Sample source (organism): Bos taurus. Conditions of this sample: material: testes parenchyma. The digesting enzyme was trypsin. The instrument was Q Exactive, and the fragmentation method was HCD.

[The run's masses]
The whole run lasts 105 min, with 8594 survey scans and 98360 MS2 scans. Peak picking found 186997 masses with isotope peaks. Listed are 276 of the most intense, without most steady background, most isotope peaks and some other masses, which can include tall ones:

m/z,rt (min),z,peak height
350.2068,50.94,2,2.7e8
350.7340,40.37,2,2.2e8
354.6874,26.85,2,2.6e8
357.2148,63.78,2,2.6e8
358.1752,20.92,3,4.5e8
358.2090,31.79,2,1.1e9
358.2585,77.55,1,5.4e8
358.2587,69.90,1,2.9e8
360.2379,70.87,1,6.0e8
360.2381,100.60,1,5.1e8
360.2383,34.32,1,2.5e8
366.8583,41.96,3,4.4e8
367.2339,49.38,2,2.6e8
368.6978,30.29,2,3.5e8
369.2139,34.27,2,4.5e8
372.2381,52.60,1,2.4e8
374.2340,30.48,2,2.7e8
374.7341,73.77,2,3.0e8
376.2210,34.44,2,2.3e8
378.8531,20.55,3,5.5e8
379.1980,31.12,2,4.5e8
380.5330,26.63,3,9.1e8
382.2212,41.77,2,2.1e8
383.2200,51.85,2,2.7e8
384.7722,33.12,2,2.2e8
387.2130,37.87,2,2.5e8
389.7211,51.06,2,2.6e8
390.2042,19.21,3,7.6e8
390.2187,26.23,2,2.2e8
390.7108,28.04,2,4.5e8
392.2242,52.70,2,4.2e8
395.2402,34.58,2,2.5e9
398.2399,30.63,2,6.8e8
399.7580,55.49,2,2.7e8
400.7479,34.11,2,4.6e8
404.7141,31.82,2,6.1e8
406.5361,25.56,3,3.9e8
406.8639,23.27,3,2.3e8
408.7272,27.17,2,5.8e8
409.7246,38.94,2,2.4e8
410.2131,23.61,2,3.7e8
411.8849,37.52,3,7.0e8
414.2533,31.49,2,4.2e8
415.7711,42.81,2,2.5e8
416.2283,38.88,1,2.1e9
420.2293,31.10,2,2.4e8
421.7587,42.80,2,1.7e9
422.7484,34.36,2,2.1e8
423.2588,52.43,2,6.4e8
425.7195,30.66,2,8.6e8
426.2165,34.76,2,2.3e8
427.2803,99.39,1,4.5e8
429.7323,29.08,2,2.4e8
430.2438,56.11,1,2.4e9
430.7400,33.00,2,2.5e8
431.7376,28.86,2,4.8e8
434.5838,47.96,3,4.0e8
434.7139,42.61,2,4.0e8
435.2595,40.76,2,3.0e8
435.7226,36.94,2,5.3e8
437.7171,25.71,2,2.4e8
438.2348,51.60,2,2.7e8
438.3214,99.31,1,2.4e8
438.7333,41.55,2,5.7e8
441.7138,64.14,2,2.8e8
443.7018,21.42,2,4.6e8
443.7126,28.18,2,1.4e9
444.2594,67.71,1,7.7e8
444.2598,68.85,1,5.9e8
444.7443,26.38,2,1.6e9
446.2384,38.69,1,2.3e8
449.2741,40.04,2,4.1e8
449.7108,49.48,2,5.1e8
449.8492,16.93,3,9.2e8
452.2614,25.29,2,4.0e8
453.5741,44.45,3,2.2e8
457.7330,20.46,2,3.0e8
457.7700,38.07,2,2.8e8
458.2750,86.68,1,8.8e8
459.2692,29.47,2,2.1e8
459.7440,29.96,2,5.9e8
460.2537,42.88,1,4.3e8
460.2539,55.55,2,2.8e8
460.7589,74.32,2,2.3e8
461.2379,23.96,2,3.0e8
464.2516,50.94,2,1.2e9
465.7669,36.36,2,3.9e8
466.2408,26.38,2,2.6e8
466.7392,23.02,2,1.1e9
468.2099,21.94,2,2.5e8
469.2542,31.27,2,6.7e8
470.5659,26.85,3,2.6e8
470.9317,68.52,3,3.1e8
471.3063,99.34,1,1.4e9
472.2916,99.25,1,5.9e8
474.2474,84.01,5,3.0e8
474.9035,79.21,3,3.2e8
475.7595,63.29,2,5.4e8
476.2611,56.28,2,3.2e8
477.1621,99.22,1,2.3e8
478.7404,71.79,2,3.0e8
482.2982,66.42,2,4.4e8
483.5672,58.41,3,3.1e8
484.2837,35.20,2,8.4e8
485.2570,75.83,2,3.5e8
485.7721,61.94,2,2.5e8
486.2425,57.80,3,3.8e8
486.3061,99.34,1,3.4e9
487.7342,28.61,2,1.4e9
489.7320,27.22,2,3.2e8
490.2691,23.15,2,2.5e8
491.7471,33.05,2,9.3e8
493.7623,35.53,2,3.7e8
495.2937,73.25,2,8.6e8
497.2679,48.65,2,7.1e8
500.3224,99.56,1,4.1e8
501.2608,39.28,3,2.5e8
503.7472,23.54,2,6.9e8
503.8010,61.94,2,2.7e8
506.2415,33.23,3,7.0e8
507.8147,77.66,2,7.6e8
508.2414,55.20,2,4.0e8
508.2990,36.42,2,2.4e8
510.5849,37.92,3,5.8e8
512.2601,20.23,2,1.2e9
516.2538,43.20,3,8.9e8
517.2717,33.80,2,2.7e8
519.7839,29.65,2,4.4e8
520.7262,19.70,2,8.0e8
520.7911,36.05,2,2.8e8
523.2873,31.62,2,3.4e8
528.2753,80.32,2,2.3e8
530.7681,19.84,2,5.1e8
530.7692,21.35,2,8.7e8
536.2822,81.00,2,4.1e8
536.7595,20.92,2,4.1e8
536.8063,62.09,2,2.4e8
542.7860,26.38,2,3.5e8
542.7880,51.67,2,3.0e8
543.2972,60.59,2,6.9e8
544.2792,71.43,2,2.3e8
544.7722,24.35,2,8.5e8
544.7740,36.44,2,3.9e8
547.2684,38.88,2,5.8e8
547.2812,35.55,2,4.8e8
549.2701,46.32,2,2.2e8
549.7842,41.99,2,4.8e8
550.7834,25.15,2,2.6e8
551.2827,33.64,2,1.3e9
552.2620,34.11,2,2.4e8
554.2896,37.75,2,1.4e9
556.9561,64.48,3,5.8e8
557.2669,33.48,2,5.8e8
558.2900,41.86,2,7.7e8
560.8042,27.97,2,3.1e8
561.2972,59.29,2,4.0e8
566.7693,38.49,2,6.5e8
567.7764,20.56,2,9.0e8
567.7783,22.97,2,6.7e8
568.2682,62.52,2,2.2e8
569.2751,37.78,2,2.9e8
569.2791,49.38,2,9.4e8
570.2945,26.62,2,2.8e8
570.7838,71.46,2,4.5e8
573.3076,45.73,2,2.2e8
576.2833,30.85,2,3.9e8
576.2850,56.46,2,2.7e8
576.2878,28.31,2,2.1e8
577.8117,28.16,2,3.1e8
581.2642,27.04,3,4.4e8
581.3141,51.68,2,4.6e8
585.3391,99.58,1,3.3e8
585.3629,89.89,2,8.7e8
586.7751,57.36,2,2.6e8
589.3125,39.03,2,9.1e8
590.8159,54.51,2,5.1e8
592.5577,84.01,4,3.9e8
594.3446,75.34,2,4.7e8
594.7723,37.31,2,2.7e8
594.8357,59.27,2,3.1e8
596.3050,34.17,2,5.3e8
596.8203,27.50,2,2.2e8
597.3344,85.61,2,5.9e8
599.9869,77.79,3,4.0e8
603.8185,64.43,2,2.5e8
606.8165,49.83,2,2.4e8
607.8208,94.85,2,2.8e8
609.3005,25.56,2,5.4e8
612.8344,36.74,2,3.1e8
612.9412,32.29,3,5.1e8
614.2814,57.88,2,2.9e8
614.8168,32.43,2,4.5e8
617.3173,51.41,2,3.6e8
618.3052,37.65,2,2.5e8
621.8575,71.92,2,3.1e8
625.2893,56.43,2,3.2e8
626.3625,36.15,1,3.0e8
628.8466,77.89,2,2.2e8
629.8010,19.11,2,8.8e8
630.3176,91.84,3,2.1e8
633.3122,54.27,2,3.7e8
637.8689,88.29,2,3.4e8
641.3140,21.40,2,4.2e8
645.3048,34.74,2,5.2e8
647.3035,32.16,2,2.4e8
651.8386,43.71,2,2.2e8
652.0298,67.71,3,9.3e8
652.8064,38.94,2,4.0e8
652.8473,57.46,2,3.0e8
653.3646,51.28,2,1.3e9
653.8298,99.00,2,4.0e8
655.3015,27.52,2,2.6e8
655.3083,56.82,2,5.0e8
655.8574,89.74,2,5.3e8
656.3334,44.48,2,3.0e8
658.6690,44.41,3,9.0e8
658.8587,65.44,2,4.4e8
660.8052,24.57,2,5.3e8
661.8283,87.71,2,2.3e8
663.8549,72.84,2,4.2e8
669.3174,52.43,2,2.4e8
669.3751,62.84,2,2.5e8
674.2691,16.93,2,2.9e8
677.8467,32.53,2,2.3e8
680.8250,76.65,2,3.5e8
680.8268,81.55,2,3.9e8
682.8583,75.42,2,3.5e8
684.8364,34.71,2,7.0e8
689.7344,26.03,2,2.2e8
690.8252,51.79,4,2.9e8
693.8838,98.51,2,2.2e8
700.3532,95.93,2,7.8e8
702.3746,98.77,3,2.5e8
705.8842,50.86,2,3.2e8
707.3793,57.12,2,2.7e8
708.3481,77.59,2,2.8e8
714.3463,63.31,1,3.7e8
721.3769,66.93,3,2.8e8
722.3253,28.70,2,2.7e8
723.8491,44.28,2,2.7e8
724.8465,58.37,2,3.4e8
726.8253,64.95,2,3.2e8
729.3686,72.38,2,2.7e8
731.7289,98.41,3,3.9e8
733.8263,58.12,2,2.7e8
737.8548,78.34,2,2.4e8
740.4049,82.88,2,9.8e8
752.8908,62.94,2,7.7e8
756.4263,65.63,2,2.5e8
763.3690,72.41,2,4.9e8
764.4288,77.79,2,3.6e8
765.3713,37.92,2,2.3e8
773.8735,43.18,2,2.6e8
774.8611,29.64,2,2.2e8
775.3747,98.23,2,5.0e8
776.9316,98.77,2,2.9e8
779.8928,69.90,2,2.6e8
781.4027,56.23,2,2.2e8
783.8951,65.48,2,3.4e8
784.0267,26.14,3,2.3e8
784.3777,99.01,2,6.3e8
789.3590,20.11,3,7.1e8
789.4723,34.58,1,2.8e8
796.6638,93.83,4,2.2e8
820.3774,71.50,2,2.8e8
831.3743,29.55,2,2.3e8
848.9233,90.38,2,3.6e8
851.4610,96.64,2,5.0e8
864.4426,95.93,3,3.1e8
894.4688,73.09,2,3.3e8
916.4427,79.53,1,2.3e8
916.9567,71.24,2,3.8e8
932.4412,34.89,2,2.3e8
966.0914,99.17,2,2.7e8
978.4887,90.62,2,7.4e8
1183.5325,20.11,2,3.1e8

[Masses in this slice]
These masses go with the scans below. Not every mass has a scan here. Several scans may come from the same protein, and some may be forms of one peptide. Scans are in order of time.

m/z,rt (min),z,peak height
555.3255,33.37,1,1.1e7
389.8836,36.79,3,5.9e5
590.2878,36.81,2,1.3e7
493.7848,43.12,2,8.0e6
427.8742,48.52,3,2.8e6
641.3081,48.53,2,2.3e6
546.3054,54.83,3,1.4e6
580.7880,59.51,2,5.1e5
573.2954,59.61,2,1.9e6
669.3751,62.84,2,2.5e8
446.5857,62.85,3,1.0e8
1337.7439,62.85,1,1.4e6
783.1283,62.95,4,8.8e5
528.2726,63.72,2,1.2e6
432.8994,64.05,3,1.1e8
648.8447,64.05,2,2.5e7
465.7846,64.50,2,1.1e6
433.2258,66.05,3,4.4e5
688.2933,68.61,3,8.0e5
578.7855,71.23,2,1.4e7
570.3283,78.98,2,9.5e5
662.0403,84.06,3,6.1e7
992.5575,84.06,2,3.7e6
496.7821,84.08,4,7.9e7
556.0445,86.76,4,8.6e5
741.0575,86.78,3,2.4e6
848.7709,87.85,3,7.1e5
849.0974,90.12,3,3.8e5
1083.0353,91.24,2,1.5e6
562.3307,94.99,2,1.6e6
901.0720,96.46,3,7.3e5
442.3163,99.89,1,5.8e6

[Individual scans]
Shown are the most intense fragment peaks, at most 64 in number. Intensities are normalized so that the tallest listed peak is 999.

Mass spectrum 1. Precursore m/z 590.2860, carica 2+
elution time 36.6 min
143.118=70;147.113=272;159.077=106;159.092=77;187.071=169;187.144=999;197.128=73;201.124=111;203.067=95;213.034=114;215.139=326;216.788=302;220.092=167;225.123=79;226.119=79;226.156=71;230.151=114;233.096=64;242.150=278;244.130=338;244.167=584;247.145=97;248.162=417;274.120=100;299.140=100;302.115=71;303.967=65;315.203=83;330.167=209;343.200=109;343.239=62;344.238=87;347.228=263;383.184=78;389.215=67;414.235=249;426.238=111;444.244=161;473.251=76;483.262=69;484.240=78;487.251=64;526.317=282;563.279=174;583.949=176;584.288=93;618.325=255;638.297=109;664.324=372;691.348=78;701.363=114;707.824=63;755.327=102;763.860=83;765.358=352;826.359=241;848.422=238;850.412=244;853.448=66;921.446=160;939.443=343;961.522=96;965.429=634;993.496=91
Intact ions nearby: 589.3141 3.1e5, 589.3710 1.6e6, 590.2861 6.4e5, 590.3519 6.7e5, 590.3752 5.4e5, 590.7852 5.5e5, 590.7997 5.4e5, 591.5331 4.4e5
Proposed peptide: TLDWTSSNQK (prob. 0.99)
Peak identities: 187.144 = a(2) | 965.429 = y(8) | 664.324 = y(6) | 215.139 = b(2) | 147.113 = y(1) | 850.412 = y(7) | 330.167 = b(3) | 563.279 = y(5) | 159.092 = immonium W | 197.128 = b(2)-H2O | 389.215 = y(3)

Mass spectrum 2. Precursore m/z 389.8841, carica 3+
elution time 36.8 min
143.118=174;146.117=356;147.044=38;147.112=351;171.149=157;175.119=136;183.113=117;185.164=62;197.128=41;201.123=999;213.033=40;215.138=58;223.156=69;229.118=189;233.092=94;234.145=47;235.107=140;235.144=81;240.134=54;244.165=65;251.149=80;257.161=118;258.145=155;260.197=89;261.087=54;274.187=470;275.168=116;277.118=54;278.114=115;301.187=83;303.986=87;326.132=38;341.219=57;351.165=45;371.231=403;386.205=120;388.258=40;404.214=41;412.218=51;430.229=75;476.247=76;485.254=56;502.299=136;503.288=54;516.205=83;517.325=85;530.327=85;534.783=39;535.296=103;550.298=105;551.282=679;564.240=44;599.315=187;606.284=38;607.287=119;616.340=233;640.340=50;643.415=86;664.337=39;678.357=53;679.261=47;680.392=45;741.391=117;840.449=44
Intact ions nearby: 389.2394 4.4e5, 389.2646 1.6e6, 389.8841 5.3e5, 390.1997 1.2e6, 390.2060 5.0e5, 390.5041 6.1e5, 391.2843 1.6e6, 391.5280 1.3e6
Proposed peptide: VVEVTHDLQK (prob. 0.99)
Peak identities: 371.231 = y(3)-NH3 | 147.112 = y(1) | 171.149 = a(2) | 258.145 = y(2)-NH3 | 257.161 = y(2)-H2O | 741.391 = y(6) | 275.168 = y(2) | 476.247 = y(8)-H2O 2+ | 485.254 = y(8) 2+ | 503.288 = y(4) | 412.218 = y(7)-NH3 2+ | 640.340 = y(5) | 840.449 = y(7) | 388.258 = y(3) | 534.783 = y(9) 2+

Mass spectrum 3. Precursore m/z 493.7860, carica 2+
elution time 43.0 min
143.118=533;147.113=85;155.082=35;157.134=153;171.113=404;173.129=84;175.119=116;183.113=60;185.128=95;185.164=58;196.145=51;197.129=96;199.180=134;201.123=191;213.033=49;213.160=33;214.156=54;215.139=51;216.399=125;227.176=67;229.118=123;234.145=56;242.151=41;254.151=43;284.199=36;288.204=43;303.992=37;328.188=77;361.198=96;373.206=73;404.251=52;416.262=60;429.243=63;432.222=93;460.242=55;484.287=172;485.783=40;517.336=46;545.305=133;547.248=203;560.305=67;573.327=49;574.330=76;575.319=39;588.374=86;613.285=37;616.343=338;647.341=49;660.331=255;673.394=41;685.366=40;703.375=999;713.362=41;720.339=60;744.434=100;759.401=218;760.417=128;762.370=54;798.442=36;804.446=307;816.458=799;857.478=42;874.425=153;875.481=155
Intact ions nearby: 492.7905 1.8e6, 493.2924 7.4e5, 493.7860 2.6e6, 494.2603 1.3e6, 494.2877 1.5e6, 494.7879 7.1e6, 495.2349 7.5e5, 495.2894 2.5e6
Proposed peptide: AVLSAEQLR (prob. 0.99)
Peak identities: 703.375 = y(6) | 816.458 = y(7) | 143.118 = a(2) | 171.113 = b(2) | 616.343 = y(5) | 201.123 = int LS | 545.305 = y(4) | 175.119 = y(1) | 173.129 = int LS-CO | 416.262 = y(3) | 183.113 = int LS-H2O | 185.164 = int VL-CO | 214.156 = int QL-CO | 288.204 = y(2) | 242.151 = int QL | 685.366 = y(6)-H2O | 284.199 = b(3) | 798.442 = y(7)-H2O | 213.160 = int VL

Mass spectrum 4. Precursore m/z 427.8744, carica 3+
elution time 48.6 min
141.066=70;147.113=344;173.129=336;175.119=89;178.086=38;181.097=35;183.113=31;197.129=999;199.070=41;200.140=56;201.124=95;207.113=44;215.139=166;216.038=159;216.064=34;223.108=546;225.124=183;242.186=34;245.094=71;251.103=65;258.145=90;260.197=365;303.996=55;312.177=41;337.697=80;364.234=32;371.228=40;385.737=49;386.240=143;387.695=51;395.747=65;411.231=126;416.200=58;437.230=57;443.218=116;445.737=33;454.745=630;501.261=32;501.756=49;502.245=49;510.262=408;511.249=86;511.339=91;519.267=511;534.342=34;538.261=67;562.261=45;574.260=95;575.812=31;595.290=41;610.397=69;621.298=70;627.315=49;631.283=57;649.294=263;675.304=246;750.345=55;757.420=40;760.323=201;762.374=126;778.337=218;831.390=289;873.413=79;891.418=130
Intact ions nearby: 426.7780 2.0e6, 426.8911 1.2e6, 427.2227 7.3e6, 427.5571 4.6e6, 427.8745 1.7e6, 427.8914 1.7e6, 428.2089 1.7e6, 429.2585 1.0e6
Proposed peptide: SYTVGVTMMHR (prob. 0.99)
Peak identities: 223.108 = a(2) | 831.390 = y(7) | 675.304 = y(5) | 443.218 = y(3) | 574.260 = y(4) | 175.119 = y(1) | 251.103 = b(2) | 416.200 = y(7) 2+ | 387.695 = y(6) 2+ | 312.177 = y(2)

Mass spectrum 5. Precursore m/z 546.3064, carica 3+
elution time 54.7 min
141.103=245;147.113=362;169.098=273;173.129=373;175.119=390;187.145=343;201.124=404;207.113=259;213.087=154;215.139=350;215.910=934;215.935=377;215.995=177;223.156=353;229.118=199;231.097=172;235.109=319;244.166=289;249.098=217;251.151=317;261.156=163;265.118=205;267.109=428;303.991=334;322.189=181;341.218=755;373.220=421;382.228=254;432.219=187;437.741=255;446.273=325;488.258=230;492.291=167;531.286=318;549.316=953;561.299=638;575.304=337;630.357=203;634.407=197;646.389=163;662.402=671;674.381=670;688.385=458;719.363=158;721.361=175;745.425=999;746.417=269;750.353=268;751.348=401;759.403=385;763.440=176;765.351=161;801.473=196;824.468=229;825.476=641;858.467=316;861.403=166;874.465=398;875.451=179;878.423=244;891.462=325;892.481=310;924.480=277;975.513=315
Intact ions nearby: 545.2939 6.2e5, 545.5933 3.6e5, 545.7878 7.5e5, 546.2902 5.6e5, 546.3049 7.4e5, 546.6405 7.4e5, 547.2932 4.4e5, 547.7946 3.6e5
Proposed peptide: HLAGLGLTEAIDK(cam)NK (prob. 0.75)
Peak identities: 745.425 = y(6) | 549.316 = b(6) | 341.218 = int GLGL | 662.402 = b(7) | 674.381 = y(5) | 561.299 = y(4) | 373.220 = y(6) 2+ | 874.465 = y(7) | 147.113 = y(1) | 223.156 = a(2) | 446.273 = y(3) | 251.151 = b(2) | 975.513 = y(8) | 892.481 = b(9) | 437.741 = y(7) 2+ | 382.228 = b(8) 2+ | 488.258 = y(8) 2+ | 634.407 = a(7) | 322.189 = b(3) | 763.440 = b(8) | 492.291 = b(5) | 261.156 = y(2)

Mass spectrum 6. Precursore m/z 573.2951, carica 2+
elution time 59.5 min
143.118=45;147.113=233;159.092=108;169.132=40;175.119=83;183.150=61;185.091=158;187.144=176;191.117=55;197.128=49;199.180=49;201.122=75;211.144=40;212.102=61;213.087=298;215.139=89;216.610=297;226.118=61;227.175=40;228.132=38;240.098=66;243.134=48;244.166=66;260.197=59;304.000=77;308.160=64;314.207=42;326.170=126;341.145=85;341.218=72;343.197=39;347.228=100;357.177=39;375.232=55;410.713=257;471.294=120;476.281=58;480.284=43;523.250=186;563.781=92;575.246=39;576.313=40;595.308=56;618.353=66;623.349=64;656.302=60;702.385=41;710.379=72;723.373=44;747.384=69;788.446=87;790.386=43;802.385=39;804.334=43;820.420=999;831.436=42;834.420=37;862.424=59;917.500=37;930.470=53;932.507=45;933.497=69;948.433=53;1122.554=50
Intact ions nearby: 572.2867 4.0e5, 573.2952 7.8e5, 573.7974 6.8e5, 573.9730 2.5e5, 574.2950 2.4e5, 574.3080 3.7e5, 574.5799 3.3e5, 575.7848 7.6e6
Proposed peptide: DPLPQDFSVK (prob. 0.99)
Peak identities: 820.420 = y(7) | 213.087 = b(2) | 410.713 = y(7) 2+ | 147.113 = y(1) | 185.091 = a(2) | 326.170 = b(3) | 341.145 = int PQD | 933.497 = y(8) | 308.160 = b(3)-H2O | 595.308 = y(5) | 723.373 = y(6) | 480.284 = y(4) | 575.246 = int PQDFS

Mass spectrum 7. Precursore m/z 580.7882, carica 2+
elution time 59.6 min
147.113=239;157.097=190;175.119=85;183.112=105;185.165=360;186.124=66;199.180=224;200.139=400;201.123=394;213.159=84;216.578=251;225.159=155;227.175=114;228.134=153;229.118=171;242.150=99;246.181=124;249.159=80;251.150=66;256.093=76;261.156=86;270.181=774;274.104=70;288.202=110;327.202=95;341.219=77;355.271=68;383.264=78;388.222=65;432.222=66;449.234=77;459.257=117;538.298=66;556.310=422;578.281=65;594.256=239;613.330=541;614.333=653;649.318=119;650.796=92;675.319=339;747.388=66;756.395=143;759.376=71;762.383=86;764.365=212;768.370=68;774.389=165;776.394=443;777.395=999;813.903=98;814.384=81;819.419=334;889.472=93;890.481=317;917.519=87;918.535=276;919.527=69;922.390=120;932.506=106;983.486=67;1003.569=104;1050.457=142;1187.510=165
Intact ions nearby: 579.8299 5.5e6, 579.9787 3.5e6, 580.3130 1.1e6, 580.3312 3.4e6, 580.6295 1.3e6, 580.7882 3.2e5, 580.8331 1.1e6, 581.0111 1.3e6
Proposed peptide: GSELVGWAEGR (prob. 0.90)
Peak identities: 675.319 = y(6) | 774.389 = y(7) | 175.119 = y(1) | 256.093 = b(3)-H2O | 274.104 = b(3) | 432.222 = y(4)
Probably co-isolated: DIIGLAETGSGK [z=2] - 147.113 = y(1) | 229.118 = b(2) | 449.234 = y(5) | 578.281 = y(6) | 649.318 = y(7) | 819.419 = y(9) | 932.506 = y(10)

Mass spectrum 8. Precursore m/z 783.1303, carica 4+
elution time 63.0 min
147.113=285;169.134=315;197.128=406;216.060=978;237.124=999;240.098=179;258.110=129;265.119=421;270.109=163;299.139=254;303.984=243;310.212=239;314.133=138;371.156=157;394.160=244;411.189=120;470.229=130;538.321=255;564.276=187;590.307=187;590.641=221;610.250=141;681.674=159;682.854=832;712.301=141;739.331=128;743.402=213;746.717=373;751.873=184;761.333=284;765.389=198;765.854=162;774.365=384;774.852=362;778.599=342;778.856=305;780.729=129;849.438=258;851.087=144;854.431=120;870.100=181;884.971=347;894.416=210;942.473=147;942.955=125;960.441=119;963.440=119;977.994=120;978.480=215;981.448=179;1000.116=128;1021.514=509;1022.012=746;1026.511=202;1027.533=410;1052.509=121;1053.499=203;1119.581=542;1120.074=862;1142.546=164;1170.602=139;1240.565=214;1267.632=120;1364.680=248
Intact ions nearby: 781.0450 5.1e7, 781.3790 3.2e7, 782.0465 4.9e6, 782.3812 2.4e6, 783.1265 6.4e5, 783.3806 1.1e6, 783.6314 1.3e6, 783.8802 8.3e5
Proposed peptide: TYEQGPDTPVSADAPVHPPVLEQHPYER (prob. 0.99)
Peak identities: 237.124 = a(2) | 1120.074 = y(20) 2+ M+1 | 682.854 = y(11) 2+ | 1022.012 = y(18) 2+ M+1 | 1119.581 = y(20) 2+ | 1021.514 = y(18) 2+ | 265.119 = b(2) | 746.717 = y(20) 3+ | 884.971 = y(15) 2+ | 778.856 = parent-NH3 4+ | 849.438 = y(14) 2+ | 1364.680 = y(11) | 394.160 = b(3) | 310.212 = int PVL | 590.641 = y(15) 3+ M+1 | 1053.499 = y(8)-H2O | 564.276 = y(4) | 590.307 = y(15) 3+ | 870.100 = y(24) 3+ | 1142.546 = b(22)-NH3 2+ | 270.109 = int GPD | 371.156 = int GPDT | 942.473 = y(16) 2+ | 851.087 = y(23) 3+ | 1170.602 = y(9) | 314.133 = int PDT | 470.229 = int PVSAD | 258.110 = int ADA | 977.994 = y(17) 2+ | 1267.632 = y(10) | 411.189 = int PDTP

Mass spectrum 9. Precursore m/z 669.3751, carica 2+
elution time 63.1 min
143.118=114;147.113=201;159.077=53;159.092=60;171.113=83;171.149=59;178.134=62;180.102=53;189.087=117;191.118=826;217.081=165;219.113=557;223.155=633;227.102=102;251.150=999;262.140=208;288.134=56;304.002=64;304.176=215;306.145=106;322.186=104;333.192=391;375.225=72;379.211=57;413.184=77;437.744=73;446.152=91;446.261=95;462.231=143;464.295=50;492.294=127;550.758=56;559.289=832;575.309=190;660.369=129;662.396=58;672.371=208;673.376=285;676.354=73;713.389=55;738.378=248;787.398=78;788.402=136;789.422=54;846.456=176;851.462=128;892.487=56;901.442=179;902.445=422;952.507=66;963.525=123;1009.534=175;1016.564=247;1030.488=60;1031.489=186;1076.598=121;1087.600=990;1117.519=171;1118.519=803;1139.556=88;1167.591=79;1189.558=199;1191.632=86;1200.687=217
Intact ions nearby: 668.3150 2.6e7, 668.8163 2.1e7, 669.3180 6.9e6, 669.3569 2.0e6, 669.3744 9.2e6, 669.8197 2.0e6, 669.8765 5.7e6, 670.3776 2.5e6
Proposed peptide: HLAGLGLTEAIDK (prob. 0.99)
Peak identities: 251.150 = b(2) | 1087.600 = y(11) | 223.155 = a(2) | 1016.564 = y(10) | 1200.687 = y(12) | 304.176 = b(3)-H2O | 262.140 = y(2) | 147.113 = y(1) | 575.309 = y(5) | 846.456 = y(8) | 660.369 = parent-H2O 2+ | 492.294 = b(5) | 963.525 = b(10) | 1076.598 = b(11) | 143.118 = int GL-CO | 322.186 = b(3) | 446.261 = y(4) | 1191.632 = b(12) | 171.113 = int GL | 676.354 = y(6) | 437.744 = b(9)-H2O 2+ | 375.225 = y(3) | 662.396 = b(7) | 379.211 = b(4) | 892.487 = b(9) | 789.422 = y(7) | 464.295 = a(5)
Probably co-isolated: FASENDLPEWK [z=2] - 219.113 = b(2) | 306.145 = b(3) | 333.192 = y(2) | 462.231 = y(3) | 559.289 = y(4) | 672.371 = y(5) | 787.398 = y(6) | 901.442 = y(7) | 1030.488 = y(8) | 1117.519 = y(9)

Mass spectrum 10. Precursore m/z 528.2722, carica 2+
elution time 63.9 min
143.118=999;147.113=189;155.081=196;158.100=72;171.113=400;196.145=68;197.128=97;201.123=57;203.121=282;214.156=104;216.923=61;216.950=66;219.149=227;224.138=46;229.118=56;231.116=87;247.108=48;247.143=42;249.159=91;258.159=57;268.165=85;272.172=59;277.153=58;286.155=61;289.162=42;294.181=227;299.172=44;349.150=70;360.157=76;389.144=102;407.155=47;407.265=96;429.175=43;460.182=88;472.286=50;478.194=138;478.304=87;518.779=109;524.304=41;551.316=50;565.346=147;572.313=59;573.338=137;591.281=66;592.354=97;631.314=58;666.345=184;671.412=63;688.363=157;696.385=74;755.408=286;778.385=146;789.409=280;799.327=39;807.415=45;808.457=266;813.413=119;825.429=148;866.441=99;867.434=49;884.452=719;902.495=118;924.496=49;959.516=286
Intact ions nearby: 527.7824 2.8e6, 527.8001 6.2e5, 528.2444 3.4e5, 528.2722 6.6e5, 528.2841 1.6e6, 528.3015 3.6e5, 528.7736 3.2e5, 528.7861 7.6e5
Proposed peptide: MVEMPLAHK (prob. 0.85)
Peak identities: 203.121 = a(2) | 147.113 = y(1) | 825.429 = y(7) | 565.346 = y(5) | 231.116 = b(2) | 360.157 = b(3) | 696.385 = y(6) | 924.496 = y(8) | 807.415 = y(7)-H2O

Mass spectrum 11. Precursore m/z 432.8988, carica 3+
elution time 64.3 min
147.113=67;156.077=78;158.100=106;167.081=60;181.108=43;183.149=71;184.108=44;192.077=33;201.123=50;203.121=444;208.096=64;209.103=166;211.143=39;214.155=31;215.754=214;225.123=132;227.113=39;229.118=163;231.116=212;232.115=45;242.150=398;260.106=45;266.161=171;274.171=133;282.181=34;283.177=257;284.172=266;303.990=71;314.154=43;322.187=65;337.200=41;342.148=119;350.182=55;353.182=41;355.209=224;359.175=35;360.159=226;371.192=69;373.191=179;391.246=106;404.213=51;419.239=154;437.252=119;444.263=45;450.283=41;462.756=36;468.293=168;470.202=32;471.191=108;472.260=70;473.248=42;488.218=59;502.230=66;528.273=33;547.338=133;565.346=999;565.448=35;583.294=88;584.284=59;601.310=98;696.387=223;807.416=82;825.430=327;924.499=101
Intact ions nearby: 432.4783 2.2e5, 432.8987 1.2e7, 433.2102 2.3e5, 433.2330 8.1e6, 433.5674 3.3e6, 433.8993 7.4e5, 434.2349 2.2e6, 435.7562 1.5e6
Against scan 10, the neutral mass is about 241.14 Da heavier. Shared peaks include scan 10's y(1), y(5), y(6), y(7) and y(8). Moved by the same mass: scan 10's b(2) to 472.260 (b(4) here).
Proposed peptide: LQMVEMPLAHK (prob. 0.99)
Peak identities: 565.346 = y(5) | 203.121 = int MV-CO | 242.150 = b(2) | 825.430 = y(7) | 284.172 = y(2) | 283.177 = y(5) 2+ | 360.159 = int MVE | 355.209 = y(3) | 696.387 = y(6) | 231.116 = int MV | 373.191 = b(3) | 266.161 = y(2)-H2O | 468.293 = y(4) | 209.103 = int AH | 229.118 = int VE | 419.239 = int PLAH | 225.123 = b(2)-NH3 | 342.148 = int MVE-H2O | 924.499 = y(8) | 583.294 = b(5)-H2O | 807.416 = y(7)-H2O | 183.149 = int PL-CO | 472.260 = b(4) | 147.113 = y(1) | 322.187 = int LAH | 488.218 = int QMVE | 404.213 = y(7)-H2O 2+ | 201.123 = int VE-CO | 260.106 = int QM | 444.263 = a(4) | 181.108 = int AH-CO | 337.200 = y(3)-H2O | 450.283 = y(4)-H2O | 211.143 = int PL | 462.756 = y(8) 2+ | 359.175 = int QMV | 282.181 = int PLA | 528.273 = y(9) 2+ | 214.155 = a(2)

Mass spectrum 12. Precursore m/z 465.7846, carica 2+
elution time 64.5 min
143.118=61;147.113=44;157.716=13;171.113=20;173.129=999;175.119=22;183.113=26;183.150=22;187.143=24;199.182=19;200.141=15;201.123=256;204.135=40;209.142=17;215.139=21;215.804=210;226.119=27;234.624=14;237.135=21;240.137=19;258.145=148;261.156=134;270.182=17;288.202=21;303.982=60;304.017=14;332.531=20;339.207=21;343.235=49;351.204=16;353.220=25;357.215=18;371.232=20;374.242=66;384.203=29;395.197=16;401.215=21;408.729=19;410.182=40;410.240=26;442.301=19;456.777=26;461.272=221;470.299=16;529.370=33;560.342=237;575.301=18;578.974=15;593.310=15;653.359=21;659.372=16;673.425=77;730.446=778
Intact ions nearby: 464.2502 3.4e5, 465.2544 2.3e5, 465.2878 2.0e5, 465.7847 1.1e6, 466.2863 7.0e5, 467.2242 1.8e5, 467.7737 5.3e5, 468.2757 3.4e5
Proposed peptide: SLGLVSLGGK (prob. 0.99)
Peak identities: 173.129 = a(2) | 730.446 = y(8) | 201.123 = b(2) | 560.342 = y(6) | 461.272 = y(5) | 258.145 = b(3) | 261.156 = y(3) | 673.425 = y(7) | 374.242 = y(4) | 143.118 = int LG-CO | 343.235 = a(4) | 147.113 = y(1) | 204.135 = y(2) | 456.777 = parent-H2O 2+ | 183.113 = b(2)-H2O | 353.220 = b(4)-H2O | 171.113 = int LG | 371.232 = b(4) | 442.301 = a(5) | 240.137 = b(3)-H2O | 357.215 = y(4)-NH3 | 270.182 = int GLV | 470.299 = b(5)

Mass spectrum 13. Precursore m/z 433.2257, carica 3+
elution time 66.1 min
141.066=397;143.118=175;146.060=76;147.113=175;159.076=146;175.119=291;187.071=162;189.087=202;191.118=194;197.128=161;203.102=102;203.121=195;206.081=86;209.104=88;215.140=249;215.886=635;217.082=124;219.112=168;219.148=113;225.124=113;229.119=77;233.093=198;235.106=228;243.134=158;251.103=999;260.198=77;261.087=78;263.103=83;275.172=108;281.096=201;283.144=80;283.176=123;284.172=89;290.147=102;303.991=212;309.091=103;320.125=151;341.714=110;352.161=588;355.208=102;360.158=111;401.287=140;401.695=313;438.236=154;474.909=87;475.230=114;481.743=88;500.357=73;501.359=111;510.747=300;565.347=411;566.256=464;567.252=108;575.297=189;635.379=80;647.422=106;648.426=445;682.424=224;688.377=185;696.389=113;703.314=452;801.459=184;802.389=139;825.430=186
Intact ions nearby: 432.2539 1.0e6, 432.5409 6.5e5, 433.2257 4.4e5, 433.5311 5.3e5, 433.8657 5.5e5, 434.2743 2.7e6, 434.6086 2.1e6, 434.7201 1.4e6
Relative to scan 11, the neutral mass is about 0.98 Da heavier. Shared peaks include scan 11's y(1), y(2), y(3), y(5), y(5) 2+, y(6) and y(7). Shifted by that mass: that scan's b(2) to 243.134.
Proposed peptide: LQ(deam)MVEMPLAHK (prob. 0.85)
Peak identities: 565.347 = y(5) | 215.140 = a(2) | 825.430 = y(7) | 147.113 = y(1) | 243.134 = b(2) | 283.176 = y(5) 2+ | 225.124 = b(2)-H2O | 696.389 = y(6) | 355.208 = y(3) | 284.172 = y(2)

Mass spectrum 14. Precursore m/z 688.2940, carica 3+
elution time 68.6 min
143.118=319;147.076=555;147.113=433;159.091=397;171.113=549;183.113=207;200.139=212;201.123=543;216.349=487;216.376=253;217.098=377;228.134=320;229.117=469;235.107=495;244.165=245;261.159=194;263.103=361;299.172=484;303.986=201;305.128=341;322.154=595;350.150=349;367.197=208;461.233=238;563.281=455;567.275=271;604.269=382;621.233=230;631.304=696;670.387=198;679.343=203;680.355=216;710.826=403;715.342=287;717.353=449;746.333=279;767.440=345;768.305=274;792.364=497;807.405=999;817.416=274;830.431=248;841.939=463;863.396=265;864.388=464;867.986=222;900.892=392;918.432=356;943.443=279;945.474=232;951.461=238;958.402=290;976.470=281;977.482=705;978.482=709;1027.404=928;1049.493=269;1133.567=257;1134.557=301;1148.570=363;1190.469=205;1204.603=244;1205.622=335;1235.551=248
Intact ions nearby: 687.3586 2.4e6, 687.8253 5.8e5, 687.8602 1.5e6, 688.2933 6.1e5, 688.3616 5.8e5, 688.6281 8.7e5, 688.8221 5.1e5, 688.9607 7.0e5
Proposed peptide: FDGC(cam)YC(cam)DSIQHLAEGYK (prob. 0.99)
Peak identities: 147.076 = y(2)-NH3 2+ | 792.364 = y(13) 2+ | 235.107 = a(2) | 147.113 = y(1) | 710.826 = y(12) 2+ | 900.892 = y(15) 2+ | 263.103 = b(2) | 958.402 = y(16) 2+ | 817.416 = y(7) | 567.275 = y(5) | 945.474 = y(8) | 680.355 = y(6) | 367.197 = y(3)
Probably co-isolated: VAAGVLC(cam)ELAQDK [z=2] - 171.113 = b(2) | 299.172 = b(4) | 461.233 = y(4) | 863.396 = y(7) | 976.470 = y(8)

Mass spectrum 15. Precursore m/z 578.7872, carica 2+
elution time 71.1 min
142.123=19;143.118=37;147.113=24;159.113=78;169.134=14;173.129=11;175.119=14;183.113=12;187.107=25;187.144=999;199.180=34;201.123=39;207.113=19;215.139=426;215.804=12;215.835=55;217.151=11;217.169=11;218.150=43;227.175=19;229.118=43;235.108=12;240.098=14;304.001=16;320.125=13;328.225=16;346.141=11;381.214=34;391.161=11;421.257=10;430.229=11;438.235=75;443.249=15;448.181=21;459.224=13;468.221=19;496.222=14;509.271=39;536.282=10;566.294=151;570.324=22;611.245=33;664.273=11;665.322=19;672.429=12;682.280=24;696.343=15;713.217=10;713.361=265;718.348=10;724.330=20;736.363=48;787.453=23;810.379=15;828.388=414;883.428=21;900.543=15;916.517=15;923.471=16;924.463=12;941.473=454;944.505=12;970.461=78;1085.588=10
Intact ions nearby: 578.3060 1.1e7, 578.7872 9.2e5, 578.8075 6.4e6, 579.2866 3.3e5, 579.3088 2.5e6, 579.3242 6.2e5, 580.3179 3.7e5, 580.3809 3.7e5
Proposed peptide: SVSFAEDFVR (prob. 0.90)
Peak identities: 159.113 = a(2) | 970.461 = y(8) | 736.363 = y(6) | 187.107 = b(2) | 883.428 = y(7) | 665.322 = y(5) | 175.119 = y(1) | 718.348 = y(6)-H2O | 421.257 = y(3) | 536.282 = y(4)

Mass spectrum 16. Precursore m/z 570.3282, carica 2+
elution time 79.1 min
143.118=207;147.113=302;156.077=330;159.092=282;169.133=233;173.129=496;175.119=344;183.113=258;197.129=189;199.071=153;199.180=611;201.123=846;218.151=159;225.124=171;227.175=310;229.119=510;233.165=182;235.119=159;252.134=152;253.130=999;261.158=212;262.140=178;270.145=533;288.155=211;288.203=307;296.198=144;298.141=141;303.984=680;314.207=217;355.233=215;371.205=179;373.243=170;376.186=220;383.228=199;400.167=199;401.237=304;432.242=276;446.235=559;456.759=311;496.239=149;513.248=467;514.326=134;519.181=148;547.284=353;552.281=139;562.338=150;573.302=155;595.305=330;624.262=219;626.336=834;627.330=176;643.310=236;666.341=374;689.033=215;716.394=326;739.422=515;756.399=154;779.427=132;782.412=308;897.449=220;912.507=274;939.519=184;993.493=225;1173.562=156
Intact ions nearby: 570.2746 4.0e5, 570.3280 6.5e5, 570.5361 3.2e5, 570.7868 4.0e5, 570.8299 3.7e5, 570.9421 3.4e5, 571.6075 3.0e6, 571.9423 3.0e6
Proposed peptide: LSSLIIIM(ox)PH (prob. 0.99)
Peak identities: 253.130 = y(2) | 201.123 = b(2) | 626.336 = y(5) | 270.145 = b(3)-H2O | 739.422 = y(6) | 173.129 = a(2) | 513.248 = y(4) | 156.077 = y(1) | 401.237 = b(4) | 183.113 = b(2)-H2O | 314.207 = int SLI | 288.155 = b(3) | 400.167 = y(3) | 383.228 = b(4)-H2O | 939.519 = y(8) | 373.243 = a(4) | 235.119 = y(2)-H2O | 562.338 = y(5)-CH4SO | 296.198 = int SLI-H2O | 514.326 = b(5)

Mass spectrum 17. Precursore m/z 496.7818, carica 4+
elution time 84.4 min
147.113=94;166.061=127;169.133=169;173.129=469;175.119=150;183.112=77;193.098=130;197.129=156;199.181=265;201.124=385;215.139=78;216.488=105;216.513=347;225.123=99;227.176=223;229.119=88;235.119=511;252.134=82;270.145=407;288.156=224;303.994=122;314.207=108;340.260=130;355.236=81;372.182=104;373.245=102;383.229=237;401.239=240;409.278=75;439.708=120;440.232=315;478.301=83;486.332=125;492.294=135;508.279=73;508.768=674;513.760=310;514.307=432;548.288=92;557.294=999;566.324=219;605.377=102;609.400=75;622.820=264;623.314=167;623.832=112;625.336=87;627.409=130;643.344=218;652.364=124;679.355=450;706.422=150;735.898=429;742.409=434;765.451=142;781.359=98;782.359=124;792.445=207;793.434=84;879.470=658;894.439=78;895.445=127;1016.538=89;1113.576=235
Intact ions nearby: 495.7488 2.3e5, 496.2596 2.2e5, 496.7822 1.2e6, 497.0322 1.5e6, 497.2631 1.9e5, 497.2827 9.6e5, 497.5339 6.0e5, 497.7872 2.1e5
Against scan 16, the neutral mass is about 844.46 Da heavier. The peaks in common include that scan's b(2), b(3) and b(4).
Proposed peptide: LSSLIIIMPHHVEPLER (prob. 0.99)
Peak identities: 557.294 = y(9) 2+ | 508.768 = y(8) 2+ | 879.470 = y(7) | 235.119 = int PH | 173.129 = a(2) | 679.355 = y(11) 2+ | 742.409 = y(6) | 514.307 = y(4) | 270.145 = b(3)-H2O | 201.124 = b(2) | 440.232 = y(7) 2+ | 199.181 = int LI-CO | 622.820 = y(10) 2+ | 401.239 = b(4) | 383.229 = b(4)-H2O | 1113.576 = y(9) | 288.156 = b(3) | 227.176 = int LI | 566.324 = y(14) 3+ | 643.344 = y(5) | 792.445 = y(13) 2+ | 175.119 = y(1) | 340.260 = int LII | 627.409 = b(6) | 314.207 = int SLI | 373.245 = a(4) | 548.288 = y(9)-H2O 2+ | 1016.538 = y(8) | 229.119 = int VE | 625.336 = y(5)-H2O | 183.112 = b(2)-H2O | 609.400 = b(6)-H2O

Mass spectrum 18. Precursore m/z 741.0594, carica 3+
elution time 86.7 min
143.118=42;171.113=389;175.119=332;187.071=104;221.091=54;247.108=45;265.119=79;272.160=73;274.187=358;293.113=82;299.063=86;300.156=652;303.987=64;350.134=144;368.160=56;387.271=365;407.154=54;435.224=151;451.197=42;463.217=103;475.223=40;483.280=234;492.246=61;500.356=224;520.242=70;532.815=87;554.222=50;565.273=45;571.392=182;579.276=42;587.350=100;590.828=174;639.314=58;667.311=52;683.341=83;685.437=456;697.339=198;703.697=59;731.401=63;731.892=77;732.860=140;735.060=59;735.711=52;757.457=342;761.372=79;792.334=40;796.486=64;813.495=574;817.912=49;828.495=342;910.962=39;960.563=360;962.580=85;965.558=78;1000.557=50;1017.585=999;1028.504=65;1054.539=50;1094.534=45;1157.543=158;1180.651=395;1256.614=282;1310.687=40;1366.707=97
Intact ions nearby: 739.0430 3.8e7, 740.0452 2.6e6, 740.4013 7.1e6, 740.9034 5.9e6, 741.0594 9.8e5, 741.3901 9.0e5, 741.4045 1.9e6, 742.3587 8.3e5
Proposed peptide: LSAEQLRDDEVHAGLGELLR (prob. 0.99)
Peak identities: 300.156 = int LGE | 757.457 = y(7) | 828.495 = y(8) | 175.119 = y(1) | 1256.614 = b(11) | 483.280 = y(9) 2+ | 697.339 = b(12) 2+ | 1157.543 = b(10) | 732.860 = b(13) 2+ | 587.350 = y(5) | 532.815 = y(10) 2+ | 761.372 = b(14) 2+ | 965.558 = y(9) | 272.160 = b(3) | 1028.504 = b(9) | 735.060 = parent-H2O 3+ | 1054.539 = y(19) 2+ | 817.912 = b(15) 2+ | 579.276 = b(10) 2+

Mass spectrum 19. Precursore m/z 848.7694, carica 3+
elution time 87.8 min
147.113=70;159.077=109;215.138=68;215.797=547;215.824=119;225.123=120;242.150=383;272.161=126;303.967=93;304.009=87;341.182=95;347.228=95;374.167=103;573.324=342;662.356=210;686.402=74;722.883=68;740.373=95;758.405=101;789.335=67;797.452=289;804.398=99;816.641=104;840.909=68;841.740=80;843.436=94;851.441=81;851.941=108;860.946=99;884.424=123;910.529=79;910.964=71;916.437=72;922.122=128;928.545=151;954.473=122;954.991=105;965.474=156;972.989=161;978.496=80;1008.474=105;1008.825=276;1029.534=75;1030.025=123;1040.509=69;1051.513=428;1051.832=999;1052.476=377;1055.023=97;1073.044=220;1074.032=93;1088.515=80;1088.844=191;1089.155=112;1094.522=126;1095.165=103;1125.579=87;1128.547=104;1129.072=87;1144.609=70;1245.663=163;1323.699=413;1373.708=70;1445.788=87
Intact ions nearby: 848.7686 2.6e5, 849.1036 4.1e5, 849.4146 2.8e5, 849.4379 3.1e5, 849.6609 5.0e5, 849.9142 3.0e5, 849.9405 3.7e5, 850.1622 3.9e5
Proposed peptide: SALQSINEWAAQTTDGK(cam)LPEVTK (prob. 0.75)
Peak identities: 573.324 = y(5) | 1073.044 = y(19) 2+ | 1245.663 = y(11) | 972.989 = y(17) 2+ | 928.545 = y(8) | 272.161 = b(3) | 159.077 = b(2) | 851.941 = y(15) 2+ M+1 | 1128.547 = y(20)-NH3 2+ | 758.405 = y(14) 2+ | 347.228 = y(3) | 851.441 = y(15) 2+ | 910.529 = y(8)-H2O | 1029.534 = y(18) 2+ | 686.402 = y(6) | 1144.609 = y(10) | 1373.708 = y(12) | 147.113 = y(1) | 722.883 = y(13) 2+

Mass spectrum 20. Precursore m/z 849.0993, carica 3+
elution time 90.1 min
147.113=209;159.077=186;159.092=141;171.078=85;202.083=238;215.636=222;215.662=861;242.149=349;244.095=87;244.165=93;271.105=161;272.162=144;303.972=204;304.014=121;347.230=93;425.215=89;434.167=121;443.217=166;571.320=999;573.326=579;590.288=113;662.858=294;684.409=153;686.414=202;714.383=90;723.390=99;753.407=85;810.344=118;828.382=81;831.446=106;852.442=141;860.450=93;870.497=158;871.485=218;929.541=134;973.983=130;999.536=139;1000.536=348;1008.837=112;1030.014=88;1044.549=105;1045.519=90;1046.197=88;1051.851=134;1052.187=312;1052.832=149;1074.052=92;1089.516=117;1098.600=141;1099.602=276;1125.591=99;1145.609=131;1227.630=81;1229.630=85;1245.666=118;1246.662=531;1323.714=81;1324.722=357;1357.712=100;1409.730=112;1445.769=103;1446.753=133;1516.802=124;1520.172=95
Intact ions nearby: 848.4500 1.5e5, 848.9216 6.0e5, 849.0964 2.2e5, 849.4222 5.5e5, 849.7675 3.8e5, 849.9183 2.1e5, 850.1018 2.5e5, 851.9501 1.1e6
Proposed peptide: SALQSINEWAAQTTDGK(cm)LPEVTK (prob. 0.75)
Peak identities: 573.326 = y(5) | 1246.662 = y(11) | 147.113 = y(1) | 686.414 = y(6) | 159.077 = b(2) | 272.162 = b(3) | 159.092 = immonium W | 929.541 = y(8) | 1145.609 = y(10) | 1516.802 = y(14) | 1044.549 = y(9) | 1445.769 = y(13) | 1357.712 = y(12)-NH3 | 723.390 = y(13) 2+ | 244.165 = a(3) | 347.230 = y(3) | 714.383 = b(7) | 1030.014 = y(18) 2+ | 1229.630 = y(22) 2+

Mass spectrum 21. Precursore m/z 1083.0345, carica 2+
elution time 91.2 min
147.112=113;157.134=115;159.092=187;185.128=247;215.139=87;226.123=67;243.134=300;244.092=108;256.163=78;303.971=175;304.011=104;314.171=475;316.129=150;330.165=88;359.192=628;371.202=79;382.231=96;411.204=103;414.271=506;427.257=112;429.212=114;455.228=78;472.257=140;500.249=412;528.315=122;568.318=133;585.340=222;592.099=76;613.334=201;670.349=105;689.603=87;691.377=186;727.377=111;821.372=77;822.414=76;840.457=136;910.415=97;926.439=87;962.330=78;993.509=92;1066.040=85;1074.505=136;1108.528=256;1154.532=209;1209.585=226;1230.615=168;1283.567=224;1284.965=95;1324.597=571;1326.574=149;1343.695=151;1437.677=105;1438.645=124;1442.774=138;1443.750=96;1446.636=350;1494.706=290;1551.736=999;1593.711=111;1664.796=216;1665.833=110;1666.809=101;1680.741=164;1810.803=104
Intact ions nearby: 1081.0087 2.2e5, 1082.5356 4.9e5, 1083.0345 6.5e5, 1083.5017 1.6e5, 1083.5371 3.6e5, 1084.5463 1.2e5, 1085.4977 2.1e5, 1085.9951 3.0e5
Proposed peptide: ALEWLGGIC(cam)SGGSTSFNPALK (prob. 0.90)
Peak identities: 314.171 = b(3) | 500.249 = b(4) | 185.128 = b(2) | 585.340 = a(5) | 613.334 = b(5) | 159.092 = immonium W | 472.257 = a(4) | 840.457 = b(8) | 157.134 = a(2) | 429.212 = int LEW | 147.112 = y(1) | 727.377 = b(7) | 1665.833 = y(17) | 670.349 = b(6) | 411.204 = int LEW-H2O
Probably co-isolated: IEIESFYEGEDFSETLTR [z=2] - 243.134 = b(2) | 1154.532 = y(10) | 1283.567 = y(11) | 1446.636 = y(12) | 1593.711 = y(13) | 1680.741 = y(14)

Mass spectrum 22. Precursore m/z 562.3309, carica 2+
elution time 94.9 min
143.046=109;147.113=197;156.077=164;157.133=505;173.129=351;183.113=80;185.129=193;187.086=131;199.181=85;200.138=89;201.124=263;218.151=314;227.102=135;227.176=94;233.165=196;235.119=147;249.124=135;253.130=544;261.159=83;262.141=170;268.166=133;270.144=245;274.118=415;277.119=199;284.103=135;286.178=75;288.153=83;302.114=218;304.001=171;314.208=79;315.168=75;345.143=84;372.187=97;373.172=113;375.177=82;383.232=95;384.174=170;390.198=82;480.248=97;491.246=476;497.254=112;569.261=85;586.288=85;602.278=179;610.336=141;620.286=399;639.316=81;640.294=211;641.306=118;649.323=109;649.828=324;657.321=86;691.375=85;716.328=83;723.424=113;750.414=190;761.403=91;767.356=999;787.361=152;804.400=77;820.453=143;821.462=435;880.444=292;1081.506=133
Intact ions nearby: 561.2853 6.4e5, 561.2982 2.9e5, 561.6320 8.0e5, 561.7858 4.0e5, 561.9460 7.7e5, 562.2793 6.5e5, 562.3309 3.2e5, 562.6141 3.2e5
Against scan 16, this peptide measures about 15.99 Da lighter. The peaks in common include that scan's b(2), b(3), y(1) and y(2). Moved by the same mass: scan 16's y(3) to 384.174, y(4) to 497.254, y(5) to 610.336, y(6) to 723.424.
Proposed peptide: LSSLIIIMPH (prob. 0.99)
Peak identities: 253.130 = y(2) | 173.129 = a(2) | 201.124 = b(2) | 270.144 = b(3)-H2O | 384.174 = y(3) | 156.077 = y(1) | 235.119 = y(2)-H2O | 610.336 = y(5) | 723.424 = y(6) | 497.254 = y(4) | 383.232 = b(4)-H2O | 288.153 = b(3) | 183.113 = b(2)-H2O

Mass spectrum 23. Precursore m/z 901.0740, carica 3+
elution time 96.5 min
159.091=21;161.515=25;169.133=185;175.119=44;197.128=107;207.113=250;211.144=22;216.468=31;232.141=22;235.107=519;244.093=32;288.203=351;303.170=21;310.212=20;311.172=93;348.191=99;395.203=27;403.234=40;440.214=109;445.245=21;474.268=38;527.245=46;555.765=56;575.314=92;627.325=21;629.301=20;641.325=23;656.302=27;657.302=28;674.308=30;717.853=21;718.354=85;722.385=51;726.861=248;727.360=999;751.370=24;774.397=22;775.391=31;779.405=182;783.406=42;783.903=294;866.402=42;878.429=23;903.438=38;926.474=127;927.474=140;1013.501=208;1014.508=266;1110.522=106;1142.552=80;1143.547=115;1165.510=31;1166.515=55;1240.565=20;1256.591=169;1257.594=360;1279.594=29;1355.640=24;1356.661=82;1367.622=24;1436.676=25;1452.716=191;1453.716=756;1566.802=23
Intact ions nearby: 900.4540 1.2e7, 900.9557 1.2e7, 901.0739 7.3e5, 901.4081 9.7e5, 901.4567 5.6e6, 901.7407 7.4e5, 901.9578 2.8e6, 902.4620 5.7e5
Proposed peptide: VFHATAFEWDTDGNPFDQDIYGR (prob. 0.90)
Peak identities: 1110.522 = y(9) | 555.765 = y(9) 2+ | 175.119 = y(1) | 866.402 = y(7) | 903.438 = b(8) | 395.203 = y(3) | 751.370 = y(6) | 232.141 = y(2) | 774.397 = b(7) | 159.091 = immonium W | 627.325 = b(6)

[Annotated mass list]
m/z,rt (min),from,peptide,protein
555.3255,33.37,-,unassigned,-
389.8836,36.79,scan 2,VVEVTHDLQK,SERPINH1
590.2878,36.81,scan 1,TLDWTSSNQK,GLA
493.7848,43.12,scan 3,AVLSAEQLR,SERPINH1
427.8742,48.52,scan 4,SYTVGVTMMHR,SERPINH1
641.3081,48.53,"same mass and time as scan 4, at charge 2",SYTVGVTMMHR,SERPINH1
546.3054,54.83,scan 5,HLAGLGLTEAIDK(cam)NK (uncertain),"SERPINH1, if the peptide is right"
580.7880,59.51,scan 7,GSELVGWAEGR,CPXM1
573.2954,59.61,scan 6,DPLPQDFSVK,CTSF
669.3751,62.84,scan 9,HLAGLGLTEAIDK,SERPINH1
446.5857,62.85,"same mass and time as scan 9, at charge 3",HLAGLGLTEAIDK,SERPINH1
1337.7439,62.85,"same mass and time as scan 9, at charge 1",HLAGLGLTEAIDK,SERPINH1
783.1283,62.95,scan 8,TYEQGPDTPVSADAPVHPPVLEQHPYER,AMPD2
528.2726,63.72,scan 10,MVEMPLAHK,SERPINH1
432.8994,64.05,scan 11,LQMVEMPLAHK,SERPINH1
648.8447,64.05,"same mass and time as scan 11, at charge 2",LQMVEMPLAHK,SERPINH1
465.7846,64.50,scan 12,SLGLVSLGGK,SERPINH1
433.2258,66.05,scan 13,LQ(deam)MVEMPLAHK,SERPINH1
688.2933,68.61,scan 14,FDGC(cam)YC(cam)DSIQHLAEGYK,GLA
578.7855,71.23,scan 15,SVSFAEDFVR,SERPINH1
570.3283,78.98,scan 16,LSSLIIIM(ox)PH,SERPINH1
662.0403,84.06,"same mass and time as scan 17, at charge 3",LSSLIIIMPHHVEPLER,SERPINH1
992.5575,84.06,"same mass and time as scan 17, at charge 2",LSSLIIIMPHHVEPLER,SERPINH1
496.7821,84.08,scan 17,LSSLIIIMPHHVEPLER,SERPINH1
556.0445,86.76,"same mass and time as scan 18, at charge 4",LSAEQLRDDEVHAGLGELLR,SERPINH1
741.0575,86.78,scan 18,LSAEQLRDDEVHAGLGELLR,SERPINH1
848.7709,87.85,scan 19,SALQSINEWAAQTTDGK(cam)LPEVTK (uncertain),"SERPINH1, if the peptide is right"
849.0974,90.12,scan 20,SALQSINEWAAQTTDGK(cm)LPEVTK (uncertain),"SERPINH1, if the peptide is right"
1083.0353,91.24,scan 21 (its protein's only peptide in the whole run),ALEWLGGIC(cam)SGGSTSFNPALK,Ig-like domain-containing protein (A0A3Q1M458) (rests on one peptide)
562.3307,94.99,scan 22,LSSLIIIMPH,SERPINH1
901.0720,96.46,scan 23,VFHATAFEWDTDGNPFDQDIYGR,SERPINH1
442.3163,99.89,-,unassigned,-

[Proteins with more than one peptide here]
- Scans 1 and 14: 2 peptides of Alpha-galactosidase (GLA, E1B725). These scans cover residues 174-190 and 247-256 of its 439 residues.
- Scans 2, 3, 4, 9, 10, 11, 12, 13, 15, 16, 17, 18, 22 and 23: 12 peptides of Serpin H1 (SERPINH1, Q2KJH6). These scans cover residues 77-86, 95-116, 139-148, 229-239, 253-280, 310-332 and 351-373 of its 418 residues. Scans 5, 19 and 20 may belong here too.